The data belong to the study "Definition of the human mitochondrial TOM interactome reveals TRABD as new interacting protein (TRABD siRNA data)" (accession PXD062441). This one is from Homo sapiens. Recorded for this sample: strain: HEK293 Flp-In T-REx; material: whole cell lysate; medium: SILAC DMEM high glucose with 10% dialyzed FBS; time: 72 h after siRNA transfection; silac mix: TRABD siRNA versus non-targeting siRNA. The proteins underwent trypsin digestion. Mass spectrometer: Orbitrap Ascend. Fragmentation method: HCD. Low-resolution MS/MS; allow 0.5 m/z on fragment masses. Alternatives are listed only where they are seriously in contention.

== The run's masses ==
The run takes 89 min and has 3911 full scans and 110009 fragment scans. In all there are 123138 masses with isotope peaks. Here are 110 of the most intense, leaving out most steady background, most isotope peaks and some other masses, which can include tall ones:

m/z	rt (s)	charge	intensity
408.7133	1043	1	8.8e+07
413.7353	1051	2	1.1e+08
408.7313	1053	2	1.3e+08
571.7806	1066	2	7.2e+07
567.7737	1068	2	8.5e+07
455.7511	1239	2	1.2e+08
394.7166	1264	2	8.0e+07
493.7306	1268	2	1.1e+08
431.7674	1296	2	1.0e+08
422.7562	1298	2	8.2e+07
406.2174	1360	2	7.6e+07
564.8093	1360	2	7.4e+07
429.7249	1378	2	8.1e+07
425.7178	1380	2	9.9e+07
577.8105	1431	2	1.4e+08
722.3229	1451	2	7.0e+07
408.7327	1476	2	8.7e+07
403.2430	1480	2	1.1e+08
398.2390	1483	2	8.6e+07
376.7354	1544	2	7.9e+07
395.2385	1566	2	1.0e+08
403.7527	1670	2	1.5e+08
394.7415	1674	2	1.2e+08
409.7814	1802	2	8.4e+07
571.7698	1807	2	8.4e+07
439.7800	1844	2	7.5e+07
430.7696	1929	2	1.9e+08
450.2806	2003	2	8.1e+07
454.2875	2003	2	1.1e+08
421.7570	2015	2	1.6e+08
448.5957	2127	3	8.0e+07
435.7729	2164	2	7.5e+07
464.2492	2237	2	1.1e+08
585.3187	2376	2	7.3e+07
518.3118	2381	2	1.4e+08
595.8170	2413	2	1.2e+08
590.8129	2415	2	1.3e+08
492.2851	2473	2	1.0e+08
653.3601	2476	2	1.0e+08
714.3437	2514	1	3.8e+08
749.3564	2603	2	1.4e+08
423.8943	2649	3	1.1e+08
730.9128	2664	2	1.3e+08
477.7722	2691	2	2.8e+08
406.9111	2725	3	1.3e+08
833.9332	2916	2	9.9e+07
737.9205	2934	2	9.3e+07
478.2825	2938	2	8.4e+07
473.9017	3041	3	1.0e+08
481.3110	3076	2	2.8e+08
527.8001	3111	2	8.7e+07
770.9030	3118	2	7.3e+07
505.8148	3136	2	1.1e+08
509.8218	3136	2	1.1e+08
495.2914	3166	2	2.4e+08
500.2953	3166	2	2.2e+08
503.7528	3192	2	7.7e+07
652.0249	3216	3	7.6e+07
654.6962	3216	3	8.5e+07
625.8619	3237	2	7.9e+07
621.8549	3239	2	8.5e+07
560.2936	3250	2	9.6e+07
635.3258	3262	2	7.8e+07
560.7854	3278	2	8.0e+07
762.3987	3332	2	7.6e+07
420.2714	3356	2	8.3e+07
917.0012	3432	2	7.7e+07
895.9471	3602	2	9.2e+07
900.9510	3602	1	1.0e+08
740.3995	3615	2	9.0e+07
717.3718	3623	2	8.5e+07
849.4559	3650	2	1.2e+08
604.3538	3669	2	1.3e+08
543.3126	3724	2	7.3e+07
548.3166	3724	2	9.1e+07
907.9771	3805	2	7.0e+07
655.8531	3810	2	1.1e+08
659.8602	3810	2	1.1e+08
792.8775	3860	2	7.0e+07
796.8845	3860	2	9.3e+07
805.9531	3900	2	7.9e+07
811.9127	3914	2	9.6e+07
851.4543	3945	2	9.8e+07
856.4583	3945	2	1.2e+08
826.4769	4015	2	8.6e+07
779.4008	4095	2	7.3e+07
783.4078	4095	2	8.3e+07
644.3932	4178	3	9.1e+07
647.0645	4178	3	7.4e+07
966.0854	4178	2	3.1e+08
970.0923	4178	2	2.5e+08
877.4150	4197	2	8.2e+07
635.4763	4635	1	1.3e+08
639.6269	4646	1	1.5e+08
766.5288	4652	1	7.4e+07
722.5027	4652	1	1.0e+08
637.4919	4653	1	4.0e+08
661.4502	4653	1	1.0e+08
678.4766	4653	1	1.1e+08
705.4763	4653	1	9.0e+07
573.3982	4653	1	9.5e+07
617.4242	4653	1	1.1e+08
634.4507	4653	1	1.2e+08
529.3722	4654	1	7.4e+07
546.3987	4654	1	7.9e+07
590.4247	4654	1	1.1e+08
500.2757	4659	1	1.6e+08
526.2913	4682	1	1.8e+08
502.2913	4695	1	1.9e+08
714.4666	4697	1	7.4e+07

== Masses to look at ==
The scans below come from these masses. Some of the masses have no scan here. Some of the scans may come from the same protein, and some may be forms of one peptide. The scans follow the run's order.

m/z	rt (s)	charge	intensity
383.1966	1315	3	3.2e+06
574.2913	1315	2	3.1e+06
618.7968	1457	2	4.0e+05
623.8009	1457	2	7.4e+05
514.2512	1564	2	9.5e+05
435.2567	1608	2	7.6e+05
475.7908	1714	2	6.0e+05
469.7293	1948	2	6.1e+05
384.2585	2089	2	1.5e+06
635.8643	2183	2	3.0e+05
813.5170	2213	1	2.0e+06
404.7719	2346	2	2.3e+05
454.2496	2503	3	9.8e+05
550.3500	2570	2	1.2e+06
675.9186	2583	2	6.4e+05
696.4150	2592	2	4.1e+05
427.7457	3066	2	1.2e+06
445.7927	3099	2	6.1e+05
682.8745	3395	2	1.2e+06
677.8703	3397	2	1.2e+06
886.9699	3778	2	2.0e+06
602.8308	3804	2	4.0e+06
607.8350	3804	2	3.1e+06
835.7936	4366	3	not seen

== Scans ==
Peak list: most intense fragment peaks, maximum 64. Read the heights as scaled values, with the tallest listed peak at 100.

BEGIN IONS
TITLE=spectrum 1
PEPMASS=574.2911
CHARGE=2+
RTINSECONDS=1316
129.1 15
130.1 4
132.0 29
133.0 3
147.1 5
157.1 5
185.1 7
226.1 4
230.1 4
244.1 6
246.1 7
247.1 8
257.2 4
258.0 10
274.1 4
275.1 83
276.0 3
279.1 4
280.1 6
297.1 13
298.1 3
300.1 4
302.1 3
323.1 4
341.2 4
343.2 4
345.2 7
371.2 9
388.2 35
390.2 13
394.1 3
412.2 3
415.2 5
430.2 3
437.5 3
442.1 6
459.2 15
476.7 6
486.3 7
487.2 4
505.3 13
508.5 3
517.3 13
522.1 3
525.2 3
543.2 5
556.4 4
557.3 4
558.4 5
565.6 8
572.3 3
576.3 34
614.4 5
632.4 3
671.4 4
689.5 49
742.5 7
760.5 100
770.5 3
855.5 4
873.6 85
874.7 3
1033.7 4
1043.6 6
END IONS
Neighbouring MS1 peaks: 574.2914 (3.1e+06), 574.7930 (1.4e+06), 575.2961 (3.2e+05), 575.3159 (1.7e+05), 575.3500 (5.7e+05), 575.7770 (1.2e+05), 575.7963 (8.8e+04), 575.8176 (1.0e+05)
Matches:
1. NC[Carbamidomethyl]LALADDKK: 0.99
Source protein: Core histone macro-H2A.1 (MACROH2A1, O75367)
What each peak is:
y1: 147.1
y3: 390.2
y4: 505.3
y5: 576.3
y6: 689.5
y7: 760.5
y8: 873.6
y9: 1033.7
y9 2+: 517.3
b2: 275.1
b3: 388.2
b4: 459.2
b5: 572.3
y1-H2O: 129.1
y5-H2O: 558.4
y6-H2O: 671.4
y7-H2O: 742.5
b2-NH3: 258.0
b3-NH3: 371.2
b4-NH3: 442.1
a2: 247.1
y8 isotope: 874.7

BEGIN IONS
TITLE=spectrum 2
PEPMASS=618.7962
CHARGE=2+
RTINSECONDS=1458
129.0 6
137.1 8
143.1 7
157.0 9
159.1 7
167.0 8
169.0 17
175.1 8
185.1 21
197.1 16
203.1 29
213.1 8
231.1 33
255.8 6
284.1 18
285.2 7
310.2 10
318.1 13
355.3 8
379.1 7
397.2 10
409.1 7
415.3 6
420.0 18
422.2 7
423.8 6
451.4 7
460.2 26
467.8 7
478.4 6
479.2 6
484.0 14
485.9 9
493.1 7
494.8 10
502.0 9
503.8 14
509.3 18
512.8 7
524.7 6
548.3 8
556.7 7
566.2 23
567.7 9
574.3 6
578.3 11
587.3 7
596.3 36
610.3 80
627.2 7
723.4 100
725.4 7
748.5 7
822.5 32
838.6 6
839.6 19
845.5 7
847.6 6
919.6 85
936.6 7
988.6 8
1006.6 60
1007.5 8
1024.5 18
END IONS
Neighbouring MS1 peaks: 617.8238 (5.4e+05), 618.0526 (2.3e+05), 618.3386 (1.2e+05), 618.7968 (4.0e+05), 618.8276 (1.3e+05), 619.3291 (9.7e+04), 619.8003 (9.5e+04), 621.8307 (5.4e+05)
Matches:
1. TESPVLTSSC[Carbamidomethyl]R: 0.99
Source protein: Protein unc-45 homolog A (UNC45A, Q9H3U1)
What each peak is:
y1: 175.1
y3: 422.2
y4: 509.3
y5: 610.3
y6: 723.4
y7: 822.5
y8: 919.6
y8 2+: 460.2
y9: 1006.6
y9 2+: 503.8
b2: 231.1
b3: 318.1
b4: 415.3
y9-H2O: 988.6
y9-H2O 2+: 494.8
b2-H2O: 213.1
b4-H2O: 397.2
a2: 203.1
y9 isotope: 1007.5

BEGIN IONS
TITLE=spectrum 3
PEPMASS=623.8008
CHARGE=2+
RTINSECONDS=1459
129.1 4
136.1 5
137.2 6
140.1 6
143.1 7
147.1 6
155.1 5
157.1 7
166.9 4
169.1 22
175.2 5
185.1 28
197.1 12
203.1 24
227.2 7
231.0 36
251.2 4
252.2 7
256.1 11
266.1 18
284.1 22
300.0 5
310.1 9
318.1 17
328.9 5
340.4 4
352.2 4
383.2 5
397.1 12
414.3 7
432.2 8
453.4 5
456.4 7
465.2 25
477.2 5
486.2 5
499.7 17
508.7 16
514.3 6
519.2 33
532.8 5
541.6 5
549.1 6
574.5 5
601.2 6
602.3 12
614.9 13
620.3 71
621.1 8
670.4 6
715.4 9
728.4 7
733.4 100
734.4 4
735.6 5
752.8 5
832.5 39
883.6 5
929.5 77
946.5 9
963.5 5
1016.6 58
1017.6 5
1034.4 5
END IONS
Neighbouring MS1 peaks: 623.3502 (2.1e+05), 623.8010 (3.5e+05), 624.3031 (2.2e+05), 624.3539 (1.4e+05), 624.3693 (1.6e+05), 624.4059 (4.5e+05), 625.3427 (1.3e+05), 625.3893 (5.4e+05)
Against scan 2, this peptide measures about 10.01 Da heavier. Shared peaks include that scan's b2 and b3. Moved by the same mass: scan 2's y1 to 185.1, y3 to 432.2, y4 to 519.2, y5 to 620.3, y6 to 733.4.
Matches:
1. TESPVLTSSC[Carbamidomethyl]R[Label:13C(6)15N(4)]: 0.99
Source protein: Protein unc-45 homolog A (UNC45A, Q9H3U1)
What each peak is:
y1: 185.1
y3: 432.2
y4: 519.2
y5: 620.3
y6: 733.4
y7: 832.5
y8: 929.5
y8 2+: 465.2
y9: 1016.6
y9 2+: 508.7
b2: 231.0
b3: 318.1
b5: 514.3
b7: 728.4
y3-H2O: 414.3
y5-H2O: 602.3
y6-H2O: 715.4
b4-H2O: 397.1
a2: 203.1
p-H2O 2+: 614.9
y5 isotope: 621.1
y6 isotope: 734.4
y9 isotope: 1017.6

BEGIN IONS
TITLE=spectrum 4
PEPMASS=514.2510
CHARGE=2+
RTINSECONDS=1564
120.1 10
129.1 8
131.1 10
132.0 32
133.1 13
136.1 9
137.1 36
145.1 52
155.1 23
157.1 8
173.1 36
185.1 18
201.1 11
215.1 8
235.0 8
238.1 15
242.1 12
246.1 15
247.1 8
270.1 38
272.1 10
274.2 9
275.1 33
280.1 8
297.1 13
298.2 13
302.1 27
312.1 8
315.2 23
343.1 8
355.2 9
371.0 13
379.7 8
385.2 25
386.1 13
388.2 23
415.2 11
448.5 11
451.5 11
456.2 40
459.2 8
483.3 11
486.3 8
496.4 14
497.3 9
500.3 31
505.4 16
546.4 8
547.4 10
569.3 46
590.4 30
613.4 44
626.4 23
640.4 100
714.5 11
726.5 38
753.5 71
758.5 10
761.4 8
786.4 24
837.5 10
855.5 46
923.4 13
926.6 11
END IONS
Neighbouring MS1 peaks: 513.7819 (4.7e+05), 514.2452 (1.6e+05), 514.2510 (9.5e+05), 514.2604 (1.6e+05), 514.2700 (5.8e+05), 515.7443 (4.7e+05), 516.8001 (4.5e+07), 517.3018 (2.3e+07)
Relative to scan 1, this peptide measures about 120.08 Da lighter. Shared peaks include scan 1's b2, b3 and b4. Shifted by that mass: that scan's y3 to 270.1 (y2 here), y4 to 385.2 (y3 here), y5 to 456.2 (y4 here), y6 to 569.3 (y5 here), y7 to 640.4 (y6 here).
Matches:
1. NC[Carbamidomethyl]LALADDK[Label:13C(6)15N(2)]: 0.99
Source protein: Core histone macro-H2A.1 (MACROH2A1, O75367)
What each peak is:
y1: 155.1
y2: 270.1
y3: 385.2
y4: 456.2
y5: 569.3
y6: 640.4
y7: 753.5
b2: 275.1
b3: 388.2
b4: 459.2
b7: 758.5
b7 2+: 379.7
y1-H2O: 137.1
p-H2O 2+: 505.4

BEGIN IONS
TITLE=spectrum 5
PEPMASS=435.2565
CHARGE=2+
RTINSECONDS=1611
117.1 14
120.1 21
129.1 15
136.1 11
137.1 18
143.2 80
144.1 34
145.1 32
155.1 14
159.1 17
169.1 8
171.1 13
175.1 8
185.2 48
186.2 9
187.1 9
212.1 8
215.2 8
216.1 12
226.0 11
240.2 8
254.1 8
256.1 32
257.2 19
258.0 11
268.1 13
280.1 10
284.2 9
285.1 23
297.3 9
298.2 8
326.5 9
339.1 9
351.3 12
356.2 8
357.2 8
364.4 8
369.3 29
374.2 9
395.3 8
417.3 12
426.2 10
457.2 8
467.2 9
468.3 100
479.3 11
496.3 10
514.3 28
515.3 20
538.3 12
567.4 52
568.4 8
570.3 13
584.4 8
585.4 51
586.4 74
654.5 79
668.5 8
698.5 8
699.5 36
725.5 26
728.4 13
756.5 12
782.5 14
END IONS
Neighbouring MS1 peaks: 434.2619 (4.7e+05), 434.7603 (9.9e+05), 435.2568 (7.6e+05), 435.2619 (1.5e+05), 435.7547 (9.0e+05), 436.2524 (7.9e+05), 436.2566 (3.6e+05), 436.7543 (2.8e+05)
Matches:
1. SGASVVAIR[Label:13C(6)15N(4)]: 0.99
Source protein: Heterochromatin protein 1-binding protein 3 (HP1BP3, Q5SSJ5)
What each peak is:
y1: 185.2
y3: 369.3
y4: 468.3
y5: 567.4
y5 2+: 284.2
y6: 654.5
y7: 725.5
y8: 782.5
b3: 216.1
y3-H2O: 351.3
b4-H2O: 285.1
b8-NH3: 668.5
a2: 117.1
p-H2O 2+: 426.2
y5 isotope: 568.4

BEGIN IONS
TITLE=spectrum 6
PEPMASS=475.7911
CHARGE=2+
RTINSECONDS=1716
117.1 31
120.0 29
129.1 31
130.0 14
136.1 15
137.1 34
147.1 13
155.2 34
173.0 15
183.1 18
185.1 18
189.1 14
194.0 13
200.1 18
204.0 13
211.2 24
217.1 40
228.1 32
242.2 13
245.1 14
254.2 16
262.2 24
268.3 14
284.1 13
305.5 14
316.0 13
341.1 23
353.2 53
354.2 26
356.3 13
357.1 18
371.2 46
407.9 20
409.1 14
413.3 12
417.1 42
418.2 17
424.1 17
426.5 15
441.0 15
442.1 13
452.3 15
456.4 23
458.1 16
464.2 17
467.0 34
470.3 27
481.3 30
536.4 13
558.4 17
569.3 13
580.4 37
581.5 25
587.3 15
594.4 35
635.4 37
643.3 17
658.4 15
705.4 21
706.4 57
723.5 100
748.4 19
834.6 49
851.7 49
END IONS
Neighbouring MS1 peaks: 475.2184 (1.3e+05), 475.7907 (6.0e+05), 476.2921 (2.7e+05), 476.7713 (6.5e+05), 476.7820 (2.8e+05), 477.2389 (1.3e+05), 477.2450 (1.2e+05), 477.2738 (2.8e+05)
Matches:
1. VQEIQVVK[Label:13C(6)15N(2)]: 0.99
Source protein: Large ribosomal subunit protein bL19m (MRPL19, P49406)
What each peak is:
y1: 155.2
y2: 254.2
y3: 353.2
y4: 481.3
y5: 594.4
y6: 723.5
y7: 851.7
y7 2+: 426.5
b2: 228.1
b3: 357.1
b4: 470.3
y1-H2O: 137.1
b2-NH3: 211.2
b4-H2O: 452.3
a2: 200.1
p-H2O 2+: 467.0

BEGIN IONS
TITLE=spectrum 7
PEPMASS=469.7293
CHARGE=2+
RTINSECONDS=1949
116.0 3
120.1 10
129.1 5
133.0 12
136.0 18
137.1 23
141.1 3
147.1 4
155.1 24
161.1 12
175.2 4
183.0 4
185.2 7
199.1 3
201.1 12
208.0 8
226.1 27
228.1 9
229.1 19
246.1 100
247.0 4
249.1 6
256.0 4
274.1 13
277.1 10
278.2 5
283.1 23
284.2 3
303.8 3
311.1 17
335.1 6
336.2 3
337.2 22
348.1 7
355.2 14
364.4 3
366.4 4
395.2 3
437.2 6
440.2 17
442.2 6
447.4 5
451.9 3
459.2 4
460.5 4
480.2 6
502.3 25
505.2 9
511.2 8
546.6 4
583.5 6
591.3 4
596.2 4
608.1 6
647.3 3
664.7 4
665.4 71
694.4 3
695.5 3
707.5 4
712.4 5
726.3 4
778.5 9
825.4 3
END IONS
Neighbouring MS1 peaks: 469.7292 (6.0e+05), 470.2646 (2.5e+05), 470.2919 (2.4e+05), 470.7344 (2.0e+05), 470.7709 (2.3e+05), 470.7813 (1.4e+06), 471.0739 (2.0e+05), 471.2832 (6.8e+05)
Matches:
1. C[Carbamidomethyl]IYFEAK[Label:13C(6)15N(2)]: 0.99
Source protein: Ribosome biogenesis protein BRX1 homolog (BRIX1, Q8TDN6)
What each peak is:
y1: 155.1
y2: 226.1
y3: 355.2
y4: 502.3
y5: 665.4
y6: 778.5
b2: 274.1
b3: 437.2
y1-H2O: 137.1
y3-H2O: 337.2
y5-H2O: 647.3
b2-H2O: 256.0
a1: 133.0
a2: 246.1
immonium F: 120.1
immonium Y: 136.0

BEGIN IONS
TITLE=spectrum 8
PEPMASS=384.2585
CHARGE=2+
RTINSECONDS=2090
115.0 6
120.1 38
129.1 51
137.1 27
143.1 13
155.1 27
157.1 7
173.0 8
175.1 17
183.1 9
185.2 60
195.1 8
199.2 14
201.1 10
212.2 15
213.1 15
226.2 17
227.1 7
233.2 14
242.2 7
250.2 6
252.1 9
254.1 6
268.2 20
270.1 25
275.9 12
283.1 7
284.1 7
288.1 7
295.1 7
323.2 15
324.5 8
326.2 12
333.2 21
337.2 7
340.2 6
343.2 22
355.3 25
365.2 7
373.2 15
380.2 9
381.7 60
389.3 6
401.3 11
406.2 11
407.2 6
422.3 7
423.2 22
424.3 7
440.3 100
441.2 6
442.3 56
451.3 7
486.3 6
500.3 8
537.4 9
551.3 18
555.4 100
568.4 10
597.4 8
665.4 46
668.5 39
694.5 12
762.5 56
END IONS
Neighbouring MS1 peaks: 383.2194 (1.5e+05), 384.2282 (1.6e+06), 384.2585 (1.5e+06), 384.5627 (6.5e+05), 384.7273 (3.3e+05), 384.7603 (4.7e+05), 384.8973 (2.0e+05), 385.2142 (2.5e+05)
Matches:
1. VLISSLK[Label:13C(6)15N(2)]: 0.98
Source protein: Cleavage and polyadenylation specificity factor subunit 7 (CPSF7, Q8N684) (or a close relative)
What each peak is:
y1: 155.1
y2: 268.2
y3: 355.3
y4: 442.3
y5: 555.4
y6: 668.5
b2: 213.1
b3: 326.2
b5: 500.3
y1-H2O: 137.1
y2-H2O: 250.2
y3-H2O: 337.2
y5-H2O: 537.4
b2-H2O: 195.1
a2: 185.2

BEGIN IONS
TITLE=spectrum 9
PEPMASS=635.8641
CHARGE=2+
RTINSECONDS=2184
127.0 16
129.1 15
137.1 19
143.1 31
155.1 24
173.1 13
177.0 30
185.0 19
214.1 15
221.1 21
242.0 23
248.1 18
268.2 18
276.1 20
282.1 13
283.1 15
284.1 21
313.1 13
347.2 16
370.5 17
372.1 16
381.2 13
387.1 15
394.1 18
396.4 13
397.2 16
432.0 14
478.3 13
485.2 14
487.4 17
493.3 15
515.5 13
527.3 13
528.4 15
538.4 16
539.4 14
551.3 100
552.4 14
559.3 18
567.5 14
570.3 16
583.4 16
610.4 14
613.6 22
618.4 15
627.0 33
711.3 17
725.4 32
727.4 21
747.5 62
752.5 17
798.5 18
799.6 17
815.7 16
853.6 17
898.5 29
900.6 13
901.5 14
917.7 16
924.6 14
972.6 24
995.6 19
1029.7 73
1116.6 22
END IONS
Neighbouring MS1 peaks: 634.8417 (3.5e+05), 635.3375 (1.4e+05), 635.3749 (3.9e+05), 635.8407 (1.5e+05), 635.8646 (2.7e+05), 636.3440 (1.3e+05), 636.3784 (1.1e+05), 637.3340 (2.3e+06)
Matches:
1. IQGPQPVPGEIK[Label:13C(6)15N(2)]: 0.99
Source protein: Mitochondrial 2-oxodicarboxylate carrier (SLC25A21, Q9BQT8)
What each peak is:
y1: 155.1
y2: 268.2
y3: 397.2
y5: 551.3
y7: 747.5
y9: 972.6
y10: 1029.7
y10 2+: 515.5
b2: 242.0
b4: 396.4
b11: 1116.6
y1-H2O: 137.1
b3-NH3: 282.1
a2: 214.1
p-H2O 2+: 627.0
y5 isotope: 552.4

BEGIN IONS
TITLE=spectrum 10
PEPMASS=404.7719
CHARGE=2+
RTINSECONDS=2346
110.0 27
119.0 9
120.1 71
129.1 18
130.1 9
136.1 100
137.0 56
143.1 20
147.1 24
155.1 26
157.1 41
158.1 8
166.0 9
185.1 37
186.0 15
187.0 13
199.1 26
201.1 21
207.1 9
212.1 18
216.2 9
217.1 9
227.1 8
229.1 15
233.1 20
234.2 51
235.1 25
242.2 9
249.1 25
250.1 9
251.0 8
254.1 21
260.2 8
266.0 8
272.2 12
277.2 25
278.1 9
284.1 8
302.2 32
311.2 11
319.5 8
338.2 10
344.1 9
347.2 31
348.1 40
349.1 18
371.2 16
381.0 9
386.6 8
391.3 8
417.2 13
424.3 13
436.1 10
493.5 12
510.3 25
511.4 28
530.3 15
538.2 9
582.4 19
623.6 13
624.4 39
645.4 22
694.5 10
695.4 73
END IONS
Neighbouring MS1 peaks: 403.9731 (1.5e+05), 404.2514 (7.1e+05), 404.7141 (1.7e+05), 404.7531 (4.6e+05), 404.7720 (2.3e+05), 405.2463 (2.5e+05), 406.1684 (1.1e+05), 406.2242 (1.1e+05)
Matches:
1. LASIIGVK[Label:13C(6)15N(2)]: 0.99
Source protein: E3 ubiquitin-protein ligase MYCBP2 (MYCBP2, O75592)
What each peak is:
y1: 155.1
y3: 311.2
y4: 424.3
y6: 624.4
y7: 695.4
y7 2+: 348.1
b2: 185.1
b3: 272.2
a2: 157.1
b3-H2O or y2: 254.1

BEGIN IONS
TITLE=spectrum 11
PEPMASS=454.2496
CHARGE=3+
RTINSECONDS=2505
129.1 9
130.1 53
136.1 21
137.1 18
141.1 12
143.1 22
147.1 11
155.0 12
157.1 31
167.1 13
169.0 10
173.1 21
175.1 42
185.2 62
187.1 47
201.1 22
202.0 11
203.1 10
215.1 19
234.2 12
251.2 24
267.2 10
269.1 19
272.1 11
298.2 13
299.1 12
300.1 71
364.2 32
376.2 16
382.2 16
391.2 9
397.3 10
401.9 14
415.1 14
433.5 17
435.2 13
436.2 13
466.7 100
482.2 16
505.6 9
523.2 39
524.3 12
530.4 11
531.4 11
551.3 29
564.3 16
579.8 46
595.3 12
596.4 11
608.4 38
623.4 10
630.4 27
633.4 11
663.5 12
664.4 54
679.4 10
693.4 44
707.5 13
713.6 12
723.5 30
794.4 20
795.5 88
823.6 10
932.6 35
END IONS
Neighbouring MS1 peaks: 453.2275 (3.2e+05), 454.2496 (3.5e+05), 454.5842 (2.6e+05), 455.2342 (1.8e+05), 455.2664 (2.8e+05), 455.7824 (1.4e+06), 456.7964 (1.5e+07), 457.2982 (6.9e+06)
Matches:
1. TTLLHMLK[Label:13C(6)15N(2)]DDR[Label:13C(6)15N(4)]: 0.99
Source protein: Small COPII coat GTPase SAR1A (SAR1A, Q9NR31) (or a close relative)
What each peak is:
y1: 185.2
y2: 300.1
y3: 415.1
y4: 551.3
y5: 664.4
y6: 795.5
y7: 932.6
y7 2+: 466.7
y8 2+: 523.2
y10 2+: 630.4
b9 2+: 531.4
b3-H2O: 298.2
b6-H2O: 679.4
a2: 175.1
y9 2+ or b10-H2O 2+: 579.8

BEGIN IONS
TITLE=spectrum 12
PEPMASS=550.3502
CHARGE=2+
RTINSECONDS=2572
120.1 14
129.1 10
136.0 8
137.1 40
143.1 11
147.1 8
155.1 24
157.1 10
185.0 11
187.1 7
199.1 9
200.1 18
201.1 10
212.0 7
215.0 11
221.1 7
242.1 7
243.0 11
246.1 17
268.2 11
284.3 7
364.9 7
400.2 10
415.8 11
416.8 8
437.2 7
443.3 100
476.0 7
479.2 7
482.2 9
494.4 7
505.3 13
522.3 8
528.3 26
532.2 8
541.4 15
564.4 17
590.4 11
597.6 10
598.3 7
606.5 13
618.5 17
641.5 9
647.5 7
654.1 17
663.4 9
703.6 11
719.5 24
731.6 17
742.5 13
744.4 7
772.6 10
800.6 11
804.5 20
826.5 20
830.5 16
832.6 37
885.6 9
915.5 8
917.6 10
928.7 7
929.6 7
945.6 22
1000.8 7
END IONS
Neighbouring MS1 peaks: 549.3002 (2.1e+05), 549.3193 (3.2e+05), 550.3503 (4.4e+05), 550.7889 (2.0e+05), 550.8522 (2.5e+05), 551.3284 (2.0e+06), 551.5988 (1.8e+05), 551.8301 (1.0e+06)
Matches:
1. VDIR[Label:13C(6)15N(4)]PQLLK[Label:13C(6)15N(2)]: 0.99
Source protein: Heterochromatin protein 1-binding protein 3 (HP1BP3, Q5SSJ5)
What each peak is:
y1: 155.1
y2: 268.2
y5: 606.5
y6: 772.6
y7: 885.6
y7 2+: 443.3
y8: 1000.8
b2: 215.0
b4: 494.4
b6: 719.5
b7: 832.6
b8: 945.6
y1-H2O: 137.1
b8-NH3: 928.7
a2: 187.1
p-H2O 2+: 541.4

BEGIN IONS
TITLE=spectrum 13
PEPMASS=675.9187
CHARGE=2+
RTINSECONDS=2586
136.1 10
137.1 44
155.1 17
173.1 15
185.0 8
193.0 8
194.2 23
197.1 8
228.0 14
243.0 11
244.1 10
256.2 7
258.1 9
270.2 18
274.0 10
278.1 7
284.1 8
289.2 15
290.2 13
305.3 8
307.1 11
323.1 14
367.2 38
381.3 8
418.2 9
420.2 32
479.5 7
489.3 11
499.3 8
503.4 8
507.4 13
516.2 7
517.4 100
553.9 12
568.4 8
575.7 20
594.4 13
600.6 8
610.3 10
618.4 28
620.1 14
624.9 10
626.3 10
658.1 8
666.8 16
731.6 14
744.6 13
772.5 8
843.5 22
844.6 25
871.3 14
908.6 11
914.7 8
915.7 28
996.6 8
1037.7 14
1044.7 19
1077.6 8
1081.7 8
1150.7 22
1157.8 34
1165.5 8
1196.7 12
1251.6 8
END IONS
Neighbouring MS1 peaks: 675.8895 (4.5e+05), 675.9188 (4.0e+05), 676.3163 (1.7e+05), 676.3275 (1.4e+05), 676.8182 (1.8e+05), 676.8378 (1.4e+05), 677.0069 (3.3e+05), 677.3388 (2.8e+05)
Matches:
1. GK[Label:13C(6)15N(2)]LEAIITPPPAK[Label:13C(6)15N(2)]: 0.99
Source protein: Core histone macro-H2A.1 (MACROH2A1, O75367)
What each peak is:
y1: 155.1
y3: 323.1
y4: 420.2
y5: 517.4
y6: 618.4
y7: 731.6
y8: 844.6
y9: 915.7
y10: 1044.7
y11: 1157.8
b2: 194.2
b3: 307.1
b5: 507.4
b7 2+: 367.2
b12: 1196.7
y1-H2O: 137.1
y3-H2O: 305.3
y5-H2O: 499.3
b3-H2O: 289.2
b5-H2O: 489.3
b9-NH3: 914.7
a5: 479.5
p-H2O 2+: 666.8

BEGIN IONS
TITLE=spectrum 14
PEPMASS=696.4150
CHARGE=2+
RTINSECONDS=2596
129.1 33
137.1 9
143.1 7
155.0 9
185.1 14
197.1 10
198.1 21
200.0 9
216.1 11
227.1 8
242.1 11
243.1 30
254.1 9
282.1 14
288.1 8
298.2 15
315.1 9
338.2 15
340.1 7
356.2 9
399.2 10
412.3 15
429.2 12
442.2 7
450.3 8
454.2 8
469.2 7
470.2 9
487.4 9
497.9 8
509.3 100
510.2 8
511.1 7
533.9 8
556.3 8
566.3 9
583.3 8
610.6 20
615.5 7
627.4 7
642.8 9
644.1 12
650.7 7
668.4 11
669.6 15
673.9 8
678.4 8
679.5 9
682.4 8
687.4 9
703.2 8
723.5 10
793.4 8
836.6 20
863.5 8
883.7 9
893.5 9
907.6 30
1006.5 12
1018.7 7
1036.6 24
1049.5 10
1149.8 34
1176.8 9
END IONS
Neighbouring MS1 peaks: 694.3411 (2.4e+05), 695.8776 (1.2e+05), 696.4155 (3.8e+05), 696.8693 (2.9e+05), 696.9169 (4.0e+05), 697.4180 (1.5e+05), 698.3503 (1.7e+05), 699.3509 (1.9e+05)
Matches:
1. [Carbamidomethyl]-GKLEAIITPPPAK: 0.70
Source protein: Core histone macro-H2A.1 (MACROH2A1, O75367), if the peptide is right
What each peak is:
y4: 412.3
y5: 509.3
y7: 723.5
y8: 836.6
y9: 907.6
y10: 1036.6
y11: 1149.8
b2: 243.1
b3: 356.2
b5: 556.3
b6: 669.6
b8: 883.7
b8 2+: 442.2
y1-H2O: 129.1
y10-H2O: 1018.7
p-H2O 2+: 687.4
y5 isotope: 510.2

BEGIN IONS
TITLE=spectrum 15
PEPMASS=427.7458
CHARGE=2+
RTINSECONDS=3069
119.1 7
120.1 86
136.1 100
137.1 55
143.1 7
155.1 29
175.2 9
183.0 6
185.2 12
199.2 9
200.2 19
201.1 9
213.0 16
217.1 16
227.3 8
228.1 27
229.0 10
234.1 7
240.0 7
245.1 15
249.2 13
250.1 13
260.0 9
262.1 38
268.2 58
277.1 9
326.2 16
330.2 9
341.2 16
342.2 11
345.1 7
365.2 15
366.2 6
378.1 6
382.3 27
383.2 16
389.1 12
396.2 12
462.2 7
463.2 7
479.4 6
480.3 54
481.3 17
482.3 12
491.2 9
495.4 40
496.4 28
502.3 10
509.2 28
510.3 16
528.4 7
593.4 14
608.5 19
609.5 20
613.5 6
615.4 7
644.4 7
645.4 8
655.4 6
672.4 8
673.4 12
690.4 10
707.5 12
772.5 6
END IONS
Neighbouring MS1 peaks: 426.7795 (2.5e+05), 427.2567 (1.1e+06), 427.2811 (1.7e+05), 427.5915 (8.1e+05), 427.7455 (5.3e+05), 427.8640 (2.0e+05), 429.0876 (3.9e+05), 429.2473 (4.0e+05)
Matches:
1. FNIPDLK[Label:13C(6)15N(2)]: 0.99
Source protein: V-type proton ATPase subunit C 1 (ATP6V1C1, P21283)
What each peak is:
y1: 155.1
y2: 268.2
y3: 383.2
y4: 480.3
y5: 593.4
y6: 707.5
b2: 262.1
y3-H2O: 365.2
y4-H2O: 462.2
y4-NH3: 463.2
b2-NH3: 245.1
a2: 234.1
a6: 672.4
y4 isotope: 481.3

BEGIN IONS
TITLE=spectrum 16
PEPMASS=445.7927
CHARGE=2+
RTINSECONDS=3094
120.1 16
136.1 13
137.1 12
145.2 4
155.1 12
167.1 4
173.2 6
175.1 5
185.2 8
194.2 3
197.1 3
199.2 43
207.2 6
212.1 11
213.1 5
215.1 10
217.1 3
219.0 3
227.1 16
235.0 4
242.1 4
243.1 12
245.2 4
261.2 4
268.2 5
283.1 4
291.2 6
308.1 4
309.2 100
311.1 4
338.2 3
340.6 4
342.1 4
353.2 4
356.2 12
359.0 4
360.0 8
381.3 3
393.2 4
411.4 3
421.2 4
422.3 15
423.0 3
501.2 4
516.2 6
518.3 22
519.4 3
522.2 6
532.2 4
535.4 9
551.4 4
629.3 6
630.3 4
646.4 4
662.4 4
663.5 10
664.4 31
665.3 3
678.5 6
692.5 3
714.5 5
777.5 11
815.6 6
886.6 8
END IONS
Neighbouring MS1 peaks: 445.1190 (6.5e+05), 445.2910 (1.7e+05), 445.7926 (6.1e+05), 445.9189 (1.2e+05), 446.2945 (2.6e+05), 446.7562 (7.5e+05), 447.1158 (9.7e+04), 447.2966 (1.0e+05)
Matches:
1. LLELLPGK[Label:13C(6)15N(2)]: 0.99
Source protein: Cleavage and polyadenylation specificity factor subunit 7 (CPSF7, Q8N684)
What each peak is:
y1: 155.1
y2: 212.1
y3: 309.2
y4: 422.3
y5: 535.4
y5 2+: 268.2
y6: 664.4
y7: 777.5
b2: 227.1
b3: 356.2
y2-H2O: 194.2
y3-H2O: 291.2
y5-NH3: 518.3
y6-H2O: 646.4
b3-H2O: 338.2
a2: 199.2
y5-NH3 isotope: 519.4
y6 isotope: 665.3

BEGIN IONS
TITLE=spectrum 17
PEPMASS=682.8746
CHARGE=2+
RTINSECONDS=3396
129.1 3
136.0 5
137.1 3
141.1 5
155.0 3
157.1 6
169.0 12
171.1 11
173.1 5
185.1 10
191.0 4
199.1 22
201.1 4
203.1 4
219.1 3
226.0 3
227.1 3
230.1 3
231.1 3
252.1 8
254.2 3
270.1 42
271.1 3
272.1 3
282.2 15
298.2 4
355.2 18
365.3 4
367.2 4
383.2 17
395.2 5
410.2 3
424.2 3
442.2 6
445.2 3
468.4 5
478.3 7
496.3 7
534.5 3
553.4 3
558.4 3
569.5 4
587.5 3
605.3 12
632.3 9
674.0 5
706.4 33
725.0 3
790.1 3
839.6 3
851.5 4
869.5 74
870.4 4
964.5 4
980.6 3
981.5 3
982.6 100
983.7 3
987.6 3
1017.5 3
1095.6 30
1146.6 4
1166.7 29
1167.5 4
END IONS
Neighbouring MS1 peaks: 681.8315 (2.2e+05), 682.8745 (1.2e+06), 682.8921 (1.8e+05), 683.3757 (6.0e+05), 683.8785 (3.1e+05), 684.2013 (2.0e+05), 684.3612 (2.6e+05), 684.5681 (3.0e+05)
Matches:
1. TPAILYTYSGLR[Label:13C(6)15N(4)]: 0.99
Source protein: Cleavage and polyadenylation specificity factor subunit 7 (CPSF7, Q8N684)
What each peak is:
y1: 185.1
y2: 298.2
y3: 355.2
y4: 442.2
y5: 605.3
y6: 706.4
y7: 869.5
y8: 982.6
y9: 1095.6
y10: 1166.7
y11 2+: 632.3
b2: 199.1
b3: 270.1
b4: 383.2
b5: 496.3
y4-H2O: 424.2
y7-H2O: 851.5
y8-H2O: 964.5
b3-H2O: 252.1
b4-H2O: 365.3
b5-H2O: 478.3
a2: 171.1
a5: 468.4
p-H2O 2+: 674.0
immonium Y: 136.0
y7 isotope: 870.4
y8 isotope: 983.7
y10 isotope: 1167.5

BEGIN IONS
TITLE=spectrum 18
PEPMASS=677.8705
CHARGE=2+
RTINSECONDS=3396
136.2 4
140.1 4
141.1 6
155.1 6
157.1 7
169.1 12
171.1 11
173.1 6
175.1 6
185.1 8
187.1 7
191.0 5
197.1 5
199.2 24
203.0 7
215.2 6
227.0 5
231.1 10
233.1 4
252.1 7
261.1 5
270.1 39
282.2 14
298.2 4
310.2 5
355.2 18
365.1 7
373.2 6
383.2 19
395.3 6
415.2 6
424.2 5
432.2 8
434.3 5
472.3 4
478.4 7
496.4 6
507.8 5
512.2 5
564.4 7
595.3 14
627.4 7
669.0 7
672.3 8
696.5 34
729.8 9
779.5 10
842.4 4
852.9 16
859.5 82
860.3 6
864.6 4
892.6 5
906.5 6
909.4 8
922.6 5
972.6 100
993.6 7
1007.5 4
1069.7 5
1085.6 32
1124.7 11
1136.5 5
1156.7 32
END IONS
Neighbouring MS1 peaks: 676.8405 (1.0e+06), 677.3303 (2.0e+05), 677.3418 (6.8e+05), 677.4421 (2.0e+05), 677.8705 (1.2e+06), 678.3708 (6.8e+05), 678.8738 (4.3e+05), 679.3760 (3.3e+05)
Against scan 17, the neutral mass is about 10.01 Da lighter. Shared peaks include scan 17's b2, b3, b4 and b5. Shifted by that mass: scan 17's y1 to 175.1, y4 to 432.2, y5 to 595.3, y6 to 696.5, y7 to 859.5.
Matches:
1. TPAILYTYSGLR: 0.99
Source protein: Cleavage and polyadenylation specificity factor subunit 7 (CPSF7, Q8N684)
What each peak is:
y1: 175.1
y4: 432.2
y5: 595.3
y6: 696.5
y7: 859.5
y8: 972.6
y9: 1085.6
y10: 1156.7
y11 2+: 627.4
b2: 199.2
b3: 270.1
b4: 383.2
b5: 496.4
y1-H2O: 157.1
y4-NH3: 415.2
y7-NH3: 842.4
b3-H2O: 252.1
b5-H2O: 478.4
a2: 171.1
a4: 355.2
p-H2O 2+: 669.0
immonium Y: 136.2
y7 isotope: 860.3

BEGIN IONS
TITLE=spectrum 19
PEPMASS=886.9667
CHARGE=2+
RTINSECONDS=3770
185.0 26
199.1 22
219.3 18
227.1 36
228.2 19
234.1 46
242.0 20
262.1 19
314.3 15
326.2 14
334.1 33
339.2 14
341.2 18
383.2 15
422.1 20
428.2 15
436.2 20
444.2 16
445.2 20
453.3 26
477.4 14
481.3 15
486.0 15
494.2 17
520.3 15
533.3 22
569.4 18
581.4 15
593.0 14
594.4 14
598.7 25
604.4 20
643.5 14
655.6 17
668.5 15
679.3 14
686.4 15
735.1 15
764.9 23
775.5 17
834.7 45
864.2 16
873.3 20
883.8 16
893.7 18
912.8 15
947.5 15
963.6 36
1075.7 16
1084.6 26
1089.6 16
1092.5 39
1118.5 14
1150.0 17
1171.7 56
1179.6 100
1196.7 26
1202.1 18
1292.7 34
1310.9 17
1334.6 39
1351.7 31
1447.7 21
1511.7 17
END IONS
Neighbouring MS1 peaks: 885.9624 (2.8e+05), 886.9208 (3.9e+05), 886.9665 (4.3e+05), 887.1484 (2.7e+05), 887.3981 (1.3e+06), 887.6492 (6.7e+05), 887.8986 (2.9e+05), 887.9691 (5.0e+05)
Matches:
1. LLVLYSGEDDELLQR[Label:13C(6)15N(4)]: 0.99
Source protein: Protein unc-45 homolog A (UNC45A, Q9H3U1)
What each peak is:
y1: 185.0
y5: 668.5
y9: 1084.6
y10: 1171.7
y11: 1334.6
y12: 1447.7
b2: 227.1
b3: 326.2
a2: 199.1

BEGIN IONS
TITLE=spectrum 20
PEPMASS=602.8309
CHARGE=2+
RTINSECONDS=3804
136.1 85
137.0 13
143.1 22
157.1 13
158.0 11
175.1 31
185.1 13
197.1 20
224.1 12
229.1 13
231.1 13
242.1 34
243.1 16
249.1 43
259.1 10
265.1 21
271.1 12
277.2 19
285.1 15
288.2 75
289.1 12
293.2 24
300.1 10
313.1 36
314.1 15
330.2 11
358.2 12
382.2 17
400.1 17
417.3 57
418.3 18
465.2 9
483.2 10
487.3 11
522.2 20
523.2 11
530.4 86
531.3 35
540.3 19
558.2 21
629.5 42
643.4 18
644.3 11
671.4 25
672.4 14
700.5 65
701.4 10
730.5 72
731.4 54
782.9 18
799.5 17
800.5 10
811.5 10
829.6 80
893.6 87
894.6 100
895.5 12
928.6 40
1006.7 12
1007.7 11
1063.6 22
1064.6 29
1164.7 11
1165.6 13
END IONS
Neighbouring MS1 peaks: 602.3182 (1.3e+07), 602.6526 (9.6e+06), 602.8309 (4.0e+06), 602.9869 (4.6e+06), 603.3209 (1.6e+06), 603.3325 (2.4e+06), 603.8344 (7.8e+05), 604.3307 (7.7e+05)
Matches:
1. EFVEAVLELR: 0.99
Source protein: Core histone macro-H2A.1 (MACROH2A1, O75367)
What each peak is:
y1: 175.1
y2: 288.2
y3: 417.3
y4: 530.4
y5: 629.5
y6: 700.5
y7: 829.6
y8: 928.6
b2: 277.2
y1-H2O: 157.1
y7-H2O: 811.5
b2-H2O: 259.1
b3-H2O: 358.2
b4-H2O: 487.3
b5-H2O: 558.2
a2: 249.1
y3 isotope: 418.3
y4 isotope: 531.3
y6 isotope: 701.4

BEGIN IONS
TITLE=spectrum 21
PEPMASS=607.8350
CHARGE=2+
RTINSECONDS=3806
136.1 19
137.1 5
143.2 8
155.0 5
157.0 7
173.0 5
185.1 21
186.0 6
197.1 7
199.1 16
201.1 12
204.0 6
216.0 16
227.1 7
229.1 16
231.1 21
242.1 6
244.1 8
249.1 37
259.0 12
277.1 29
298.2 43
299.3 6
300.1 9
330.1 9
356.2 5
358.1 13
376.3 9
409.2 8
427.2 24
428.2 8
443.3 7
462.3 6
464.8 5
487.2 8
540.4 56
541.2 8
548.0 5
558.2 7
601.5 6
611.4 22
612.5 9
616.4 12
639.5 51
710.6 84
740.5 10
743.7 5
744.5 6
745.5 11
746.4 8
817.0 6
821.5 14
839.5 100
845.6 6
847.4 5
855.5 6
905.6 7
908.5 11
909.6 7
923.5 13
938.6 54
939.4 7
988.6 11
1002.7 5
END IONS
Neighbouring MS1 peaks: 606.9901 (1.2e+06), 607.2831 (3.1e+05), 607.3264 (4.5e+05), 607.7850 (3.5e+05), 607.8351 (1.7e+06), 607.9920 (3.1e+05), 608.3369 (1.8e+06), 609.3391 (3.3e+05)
Against scan 20, this peptide measures about 10.01 Da heavier. The peaks in common include that scan's b2. Moved by the same mass: that scan's y1 to 185.1, y2 to 298.2, y3 to 427.2, y4 to 540.4, y5 to 639.5.
Matches:
1. EFVEAVLELR[Label:13C(6)15N(4)]: 0.99
Source protein: Core histone macro-H2A.1 (MACROH2A1, O75367)
What each peak is:
y1: 185.1
y2: 298.2
y3: 427.2
y4: 540.4
y5: 639.5
y6: 710.6
y7: 839.5
y8: 938.6
b2: 277.1
b3: 376.3
y3-H2O: 409.2
y7-H2O: 821.5
b2-H2O: 259.0
b3-H2O: 358.1
b4-H2O: 487.2
b5-H2O: 558.2
a2: 249.1
a9: 1002.7
y3 isotope: 428.2
y4 isotope: 541.2

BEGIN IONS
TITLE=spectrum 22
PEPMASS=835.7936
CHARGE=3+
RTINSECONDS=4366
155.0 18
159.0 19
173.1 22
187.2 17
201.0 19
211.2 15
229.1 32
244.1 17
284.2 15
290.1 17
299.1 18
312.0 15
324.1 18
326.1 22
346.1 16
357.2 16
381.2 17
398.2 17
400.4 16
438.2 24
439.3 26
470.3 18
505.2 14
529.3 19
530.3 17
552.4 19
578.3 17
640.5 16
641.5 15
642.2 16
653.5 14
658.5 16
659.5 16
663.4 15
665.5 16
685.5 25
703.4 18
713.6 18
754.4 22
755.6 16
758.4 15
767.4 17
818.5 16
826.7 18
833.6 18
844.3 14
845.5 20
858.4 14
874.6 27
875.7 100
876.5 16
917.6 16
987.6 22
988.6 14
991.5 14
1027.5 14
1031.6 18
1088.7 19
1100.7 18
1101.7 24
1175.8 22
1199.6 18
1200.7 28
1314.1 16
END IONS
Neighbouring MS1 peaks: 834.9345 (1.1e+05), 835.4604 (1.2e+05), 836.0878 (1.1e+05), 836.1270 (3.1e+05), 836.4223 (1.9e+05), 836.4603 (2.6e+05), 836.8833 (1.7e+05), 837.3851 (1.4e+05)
Matches:
1. VELNALMTDETISNVPILILGNK[Label:13C(6)15N(2)]: 0.99
Source protein: Small COPII coat GTPase SAR1A (SAR1A, Q9NR31)
What each peak is:
y1: 155.0
y3: 326.1
y4: 439.3
y5: 552.4
y6: 665.5
y8: 875.7
y10: 1088.7
y11: 1175.8
b2: 229.1
b6: 640.5
b9: 987.6
b3-H2O: 324.1
b7-NH3: 754.4
b11-H2O: 1199.6
b4-H2O or y8 2+: 438.2
y8 isotope: 876.5
b9 isotope: 988.6

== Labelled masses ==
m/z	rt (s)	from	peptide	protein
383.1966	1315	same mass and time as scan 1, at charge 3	NC[Carbamidomethyl]LALADDKK	MACROH2A1
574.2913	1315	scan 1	NC[Carbamidomethyl]LALADDKK	MACROH2A1
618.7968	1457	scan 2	TESPVLTSSC[Carbamidomethyl]R	UNC45A
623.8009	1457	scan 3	TESPVLTSSC[Carbamidomethyl]R[Label:13C(6)15N(4)]	UNC45A
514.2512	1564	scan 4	NC[Carbamidomethyl]LALADDK[Label:13C(6)15N(2)]	MACROH2A1
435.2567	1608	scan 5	SGASVVAIR[Label:13C(6)15N(4)]	HP1BP3
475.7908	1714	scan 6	VQEIQVVK[Label:13C(6)15N(2)]	MRPL19
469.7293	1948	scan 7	C[Carbamidomethyl]IYFEAK[Label:13C(6)15N(2)]	BRIX1
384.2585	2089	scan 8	VLISSLK[Label:13C(6)15N(2)]	CPSF7 (or a close relative)
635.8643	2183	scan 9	IQGPQPVPGEIK[Label:13C(6)15N(2)]	SLC25A21
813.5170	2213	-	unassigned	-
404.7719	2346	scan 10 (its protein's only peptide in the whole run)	LASIIGVK[Label:13C(6)15N(2)]	MYCBP2 (rests on one peptide)
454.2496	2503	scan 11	TTLLHMLK[Label:13C(6)15N(2)]DDR[Label:13C(6)15N(4)]	SAR1A (or a close relative)
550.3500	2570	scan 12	VDIR[Label:13C(6)15N(4)]PQLLK[Label:13C(6)15N(2)]	HP1BP3
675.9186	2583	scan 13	GK[Label:13C(6)15N(2)]LEAIITPPPAK[Label:13C(6)15N(2)]	MACROH2A1
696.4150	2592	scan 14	[Carbamidomethyl]-GKLEAIITPPPAK (uncertain)	MACROH2A1, if the peptide is right
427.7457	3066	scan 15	FNIPDLK[Label:13C(6)15N(2)]	ATP6V1C1
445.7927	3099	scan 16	LLELLPGK[Label:13C(6)15N(2)]	CPSF7
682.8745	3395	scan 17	TPAILYTYSGLR[Label:13C(6)15N(4)]	CPSF7
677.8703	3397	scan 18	TPAILYTYSGLR	CPSF7
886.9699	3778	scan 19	LLVLYSGEDDELLQR[Label:13C(6)15N(4)]	UNC45A
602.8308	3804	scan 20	EFVEAVLELR	MACROH2A1
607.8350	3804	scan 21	EFVEAVLELR[Label:13C(6)15N(4)]	MACROH2A1
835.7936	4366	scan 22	VELNALMTDETISNVPILILGNK[Label:13C(6)15N(2)]	SAR1A

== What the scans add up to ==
- Scans 1, 4, 13, 20 and 21: 4 peptides of Core histone macro-H2A.1 (MACROH2A1, O75367). These scans cover residues 122-134, 237-246 and 293-302 of its 369 residues. Scan 14 may belong here too.
- Scans 2, 3 and 19: 2 peptides of Protein unc-45 homolog A (UNC45A, Q9H3U1). These scans cover residues 654-664 and 822-836 of its 944 residues.
- Scans 5 and 12: 2 peptides of Heterochromatin protein 1-binding protein 3 (HP1BP3, Q5SSJ5). These scans cover residues 176-184 and 294-302 of its 553 residues.
- Scans 8, 16, 17 and 18: 3 peptides of Cleavage and polyadenylation specificity factor subunit 7 (CPSF7, Q8N684). These scans cover residues 67-78, 141-148 and 391-397 of its 471 residues. 1 of the peptides could also come from a close relative.
- Scans 11 and 22: 2 peptides of Small COPII coat GTPase SAR1A (SAR1A, Q9NR31). These scans cover residues 39-49 and 113-135 of its 198 residues. 1 of the peptides could also come from a close relative.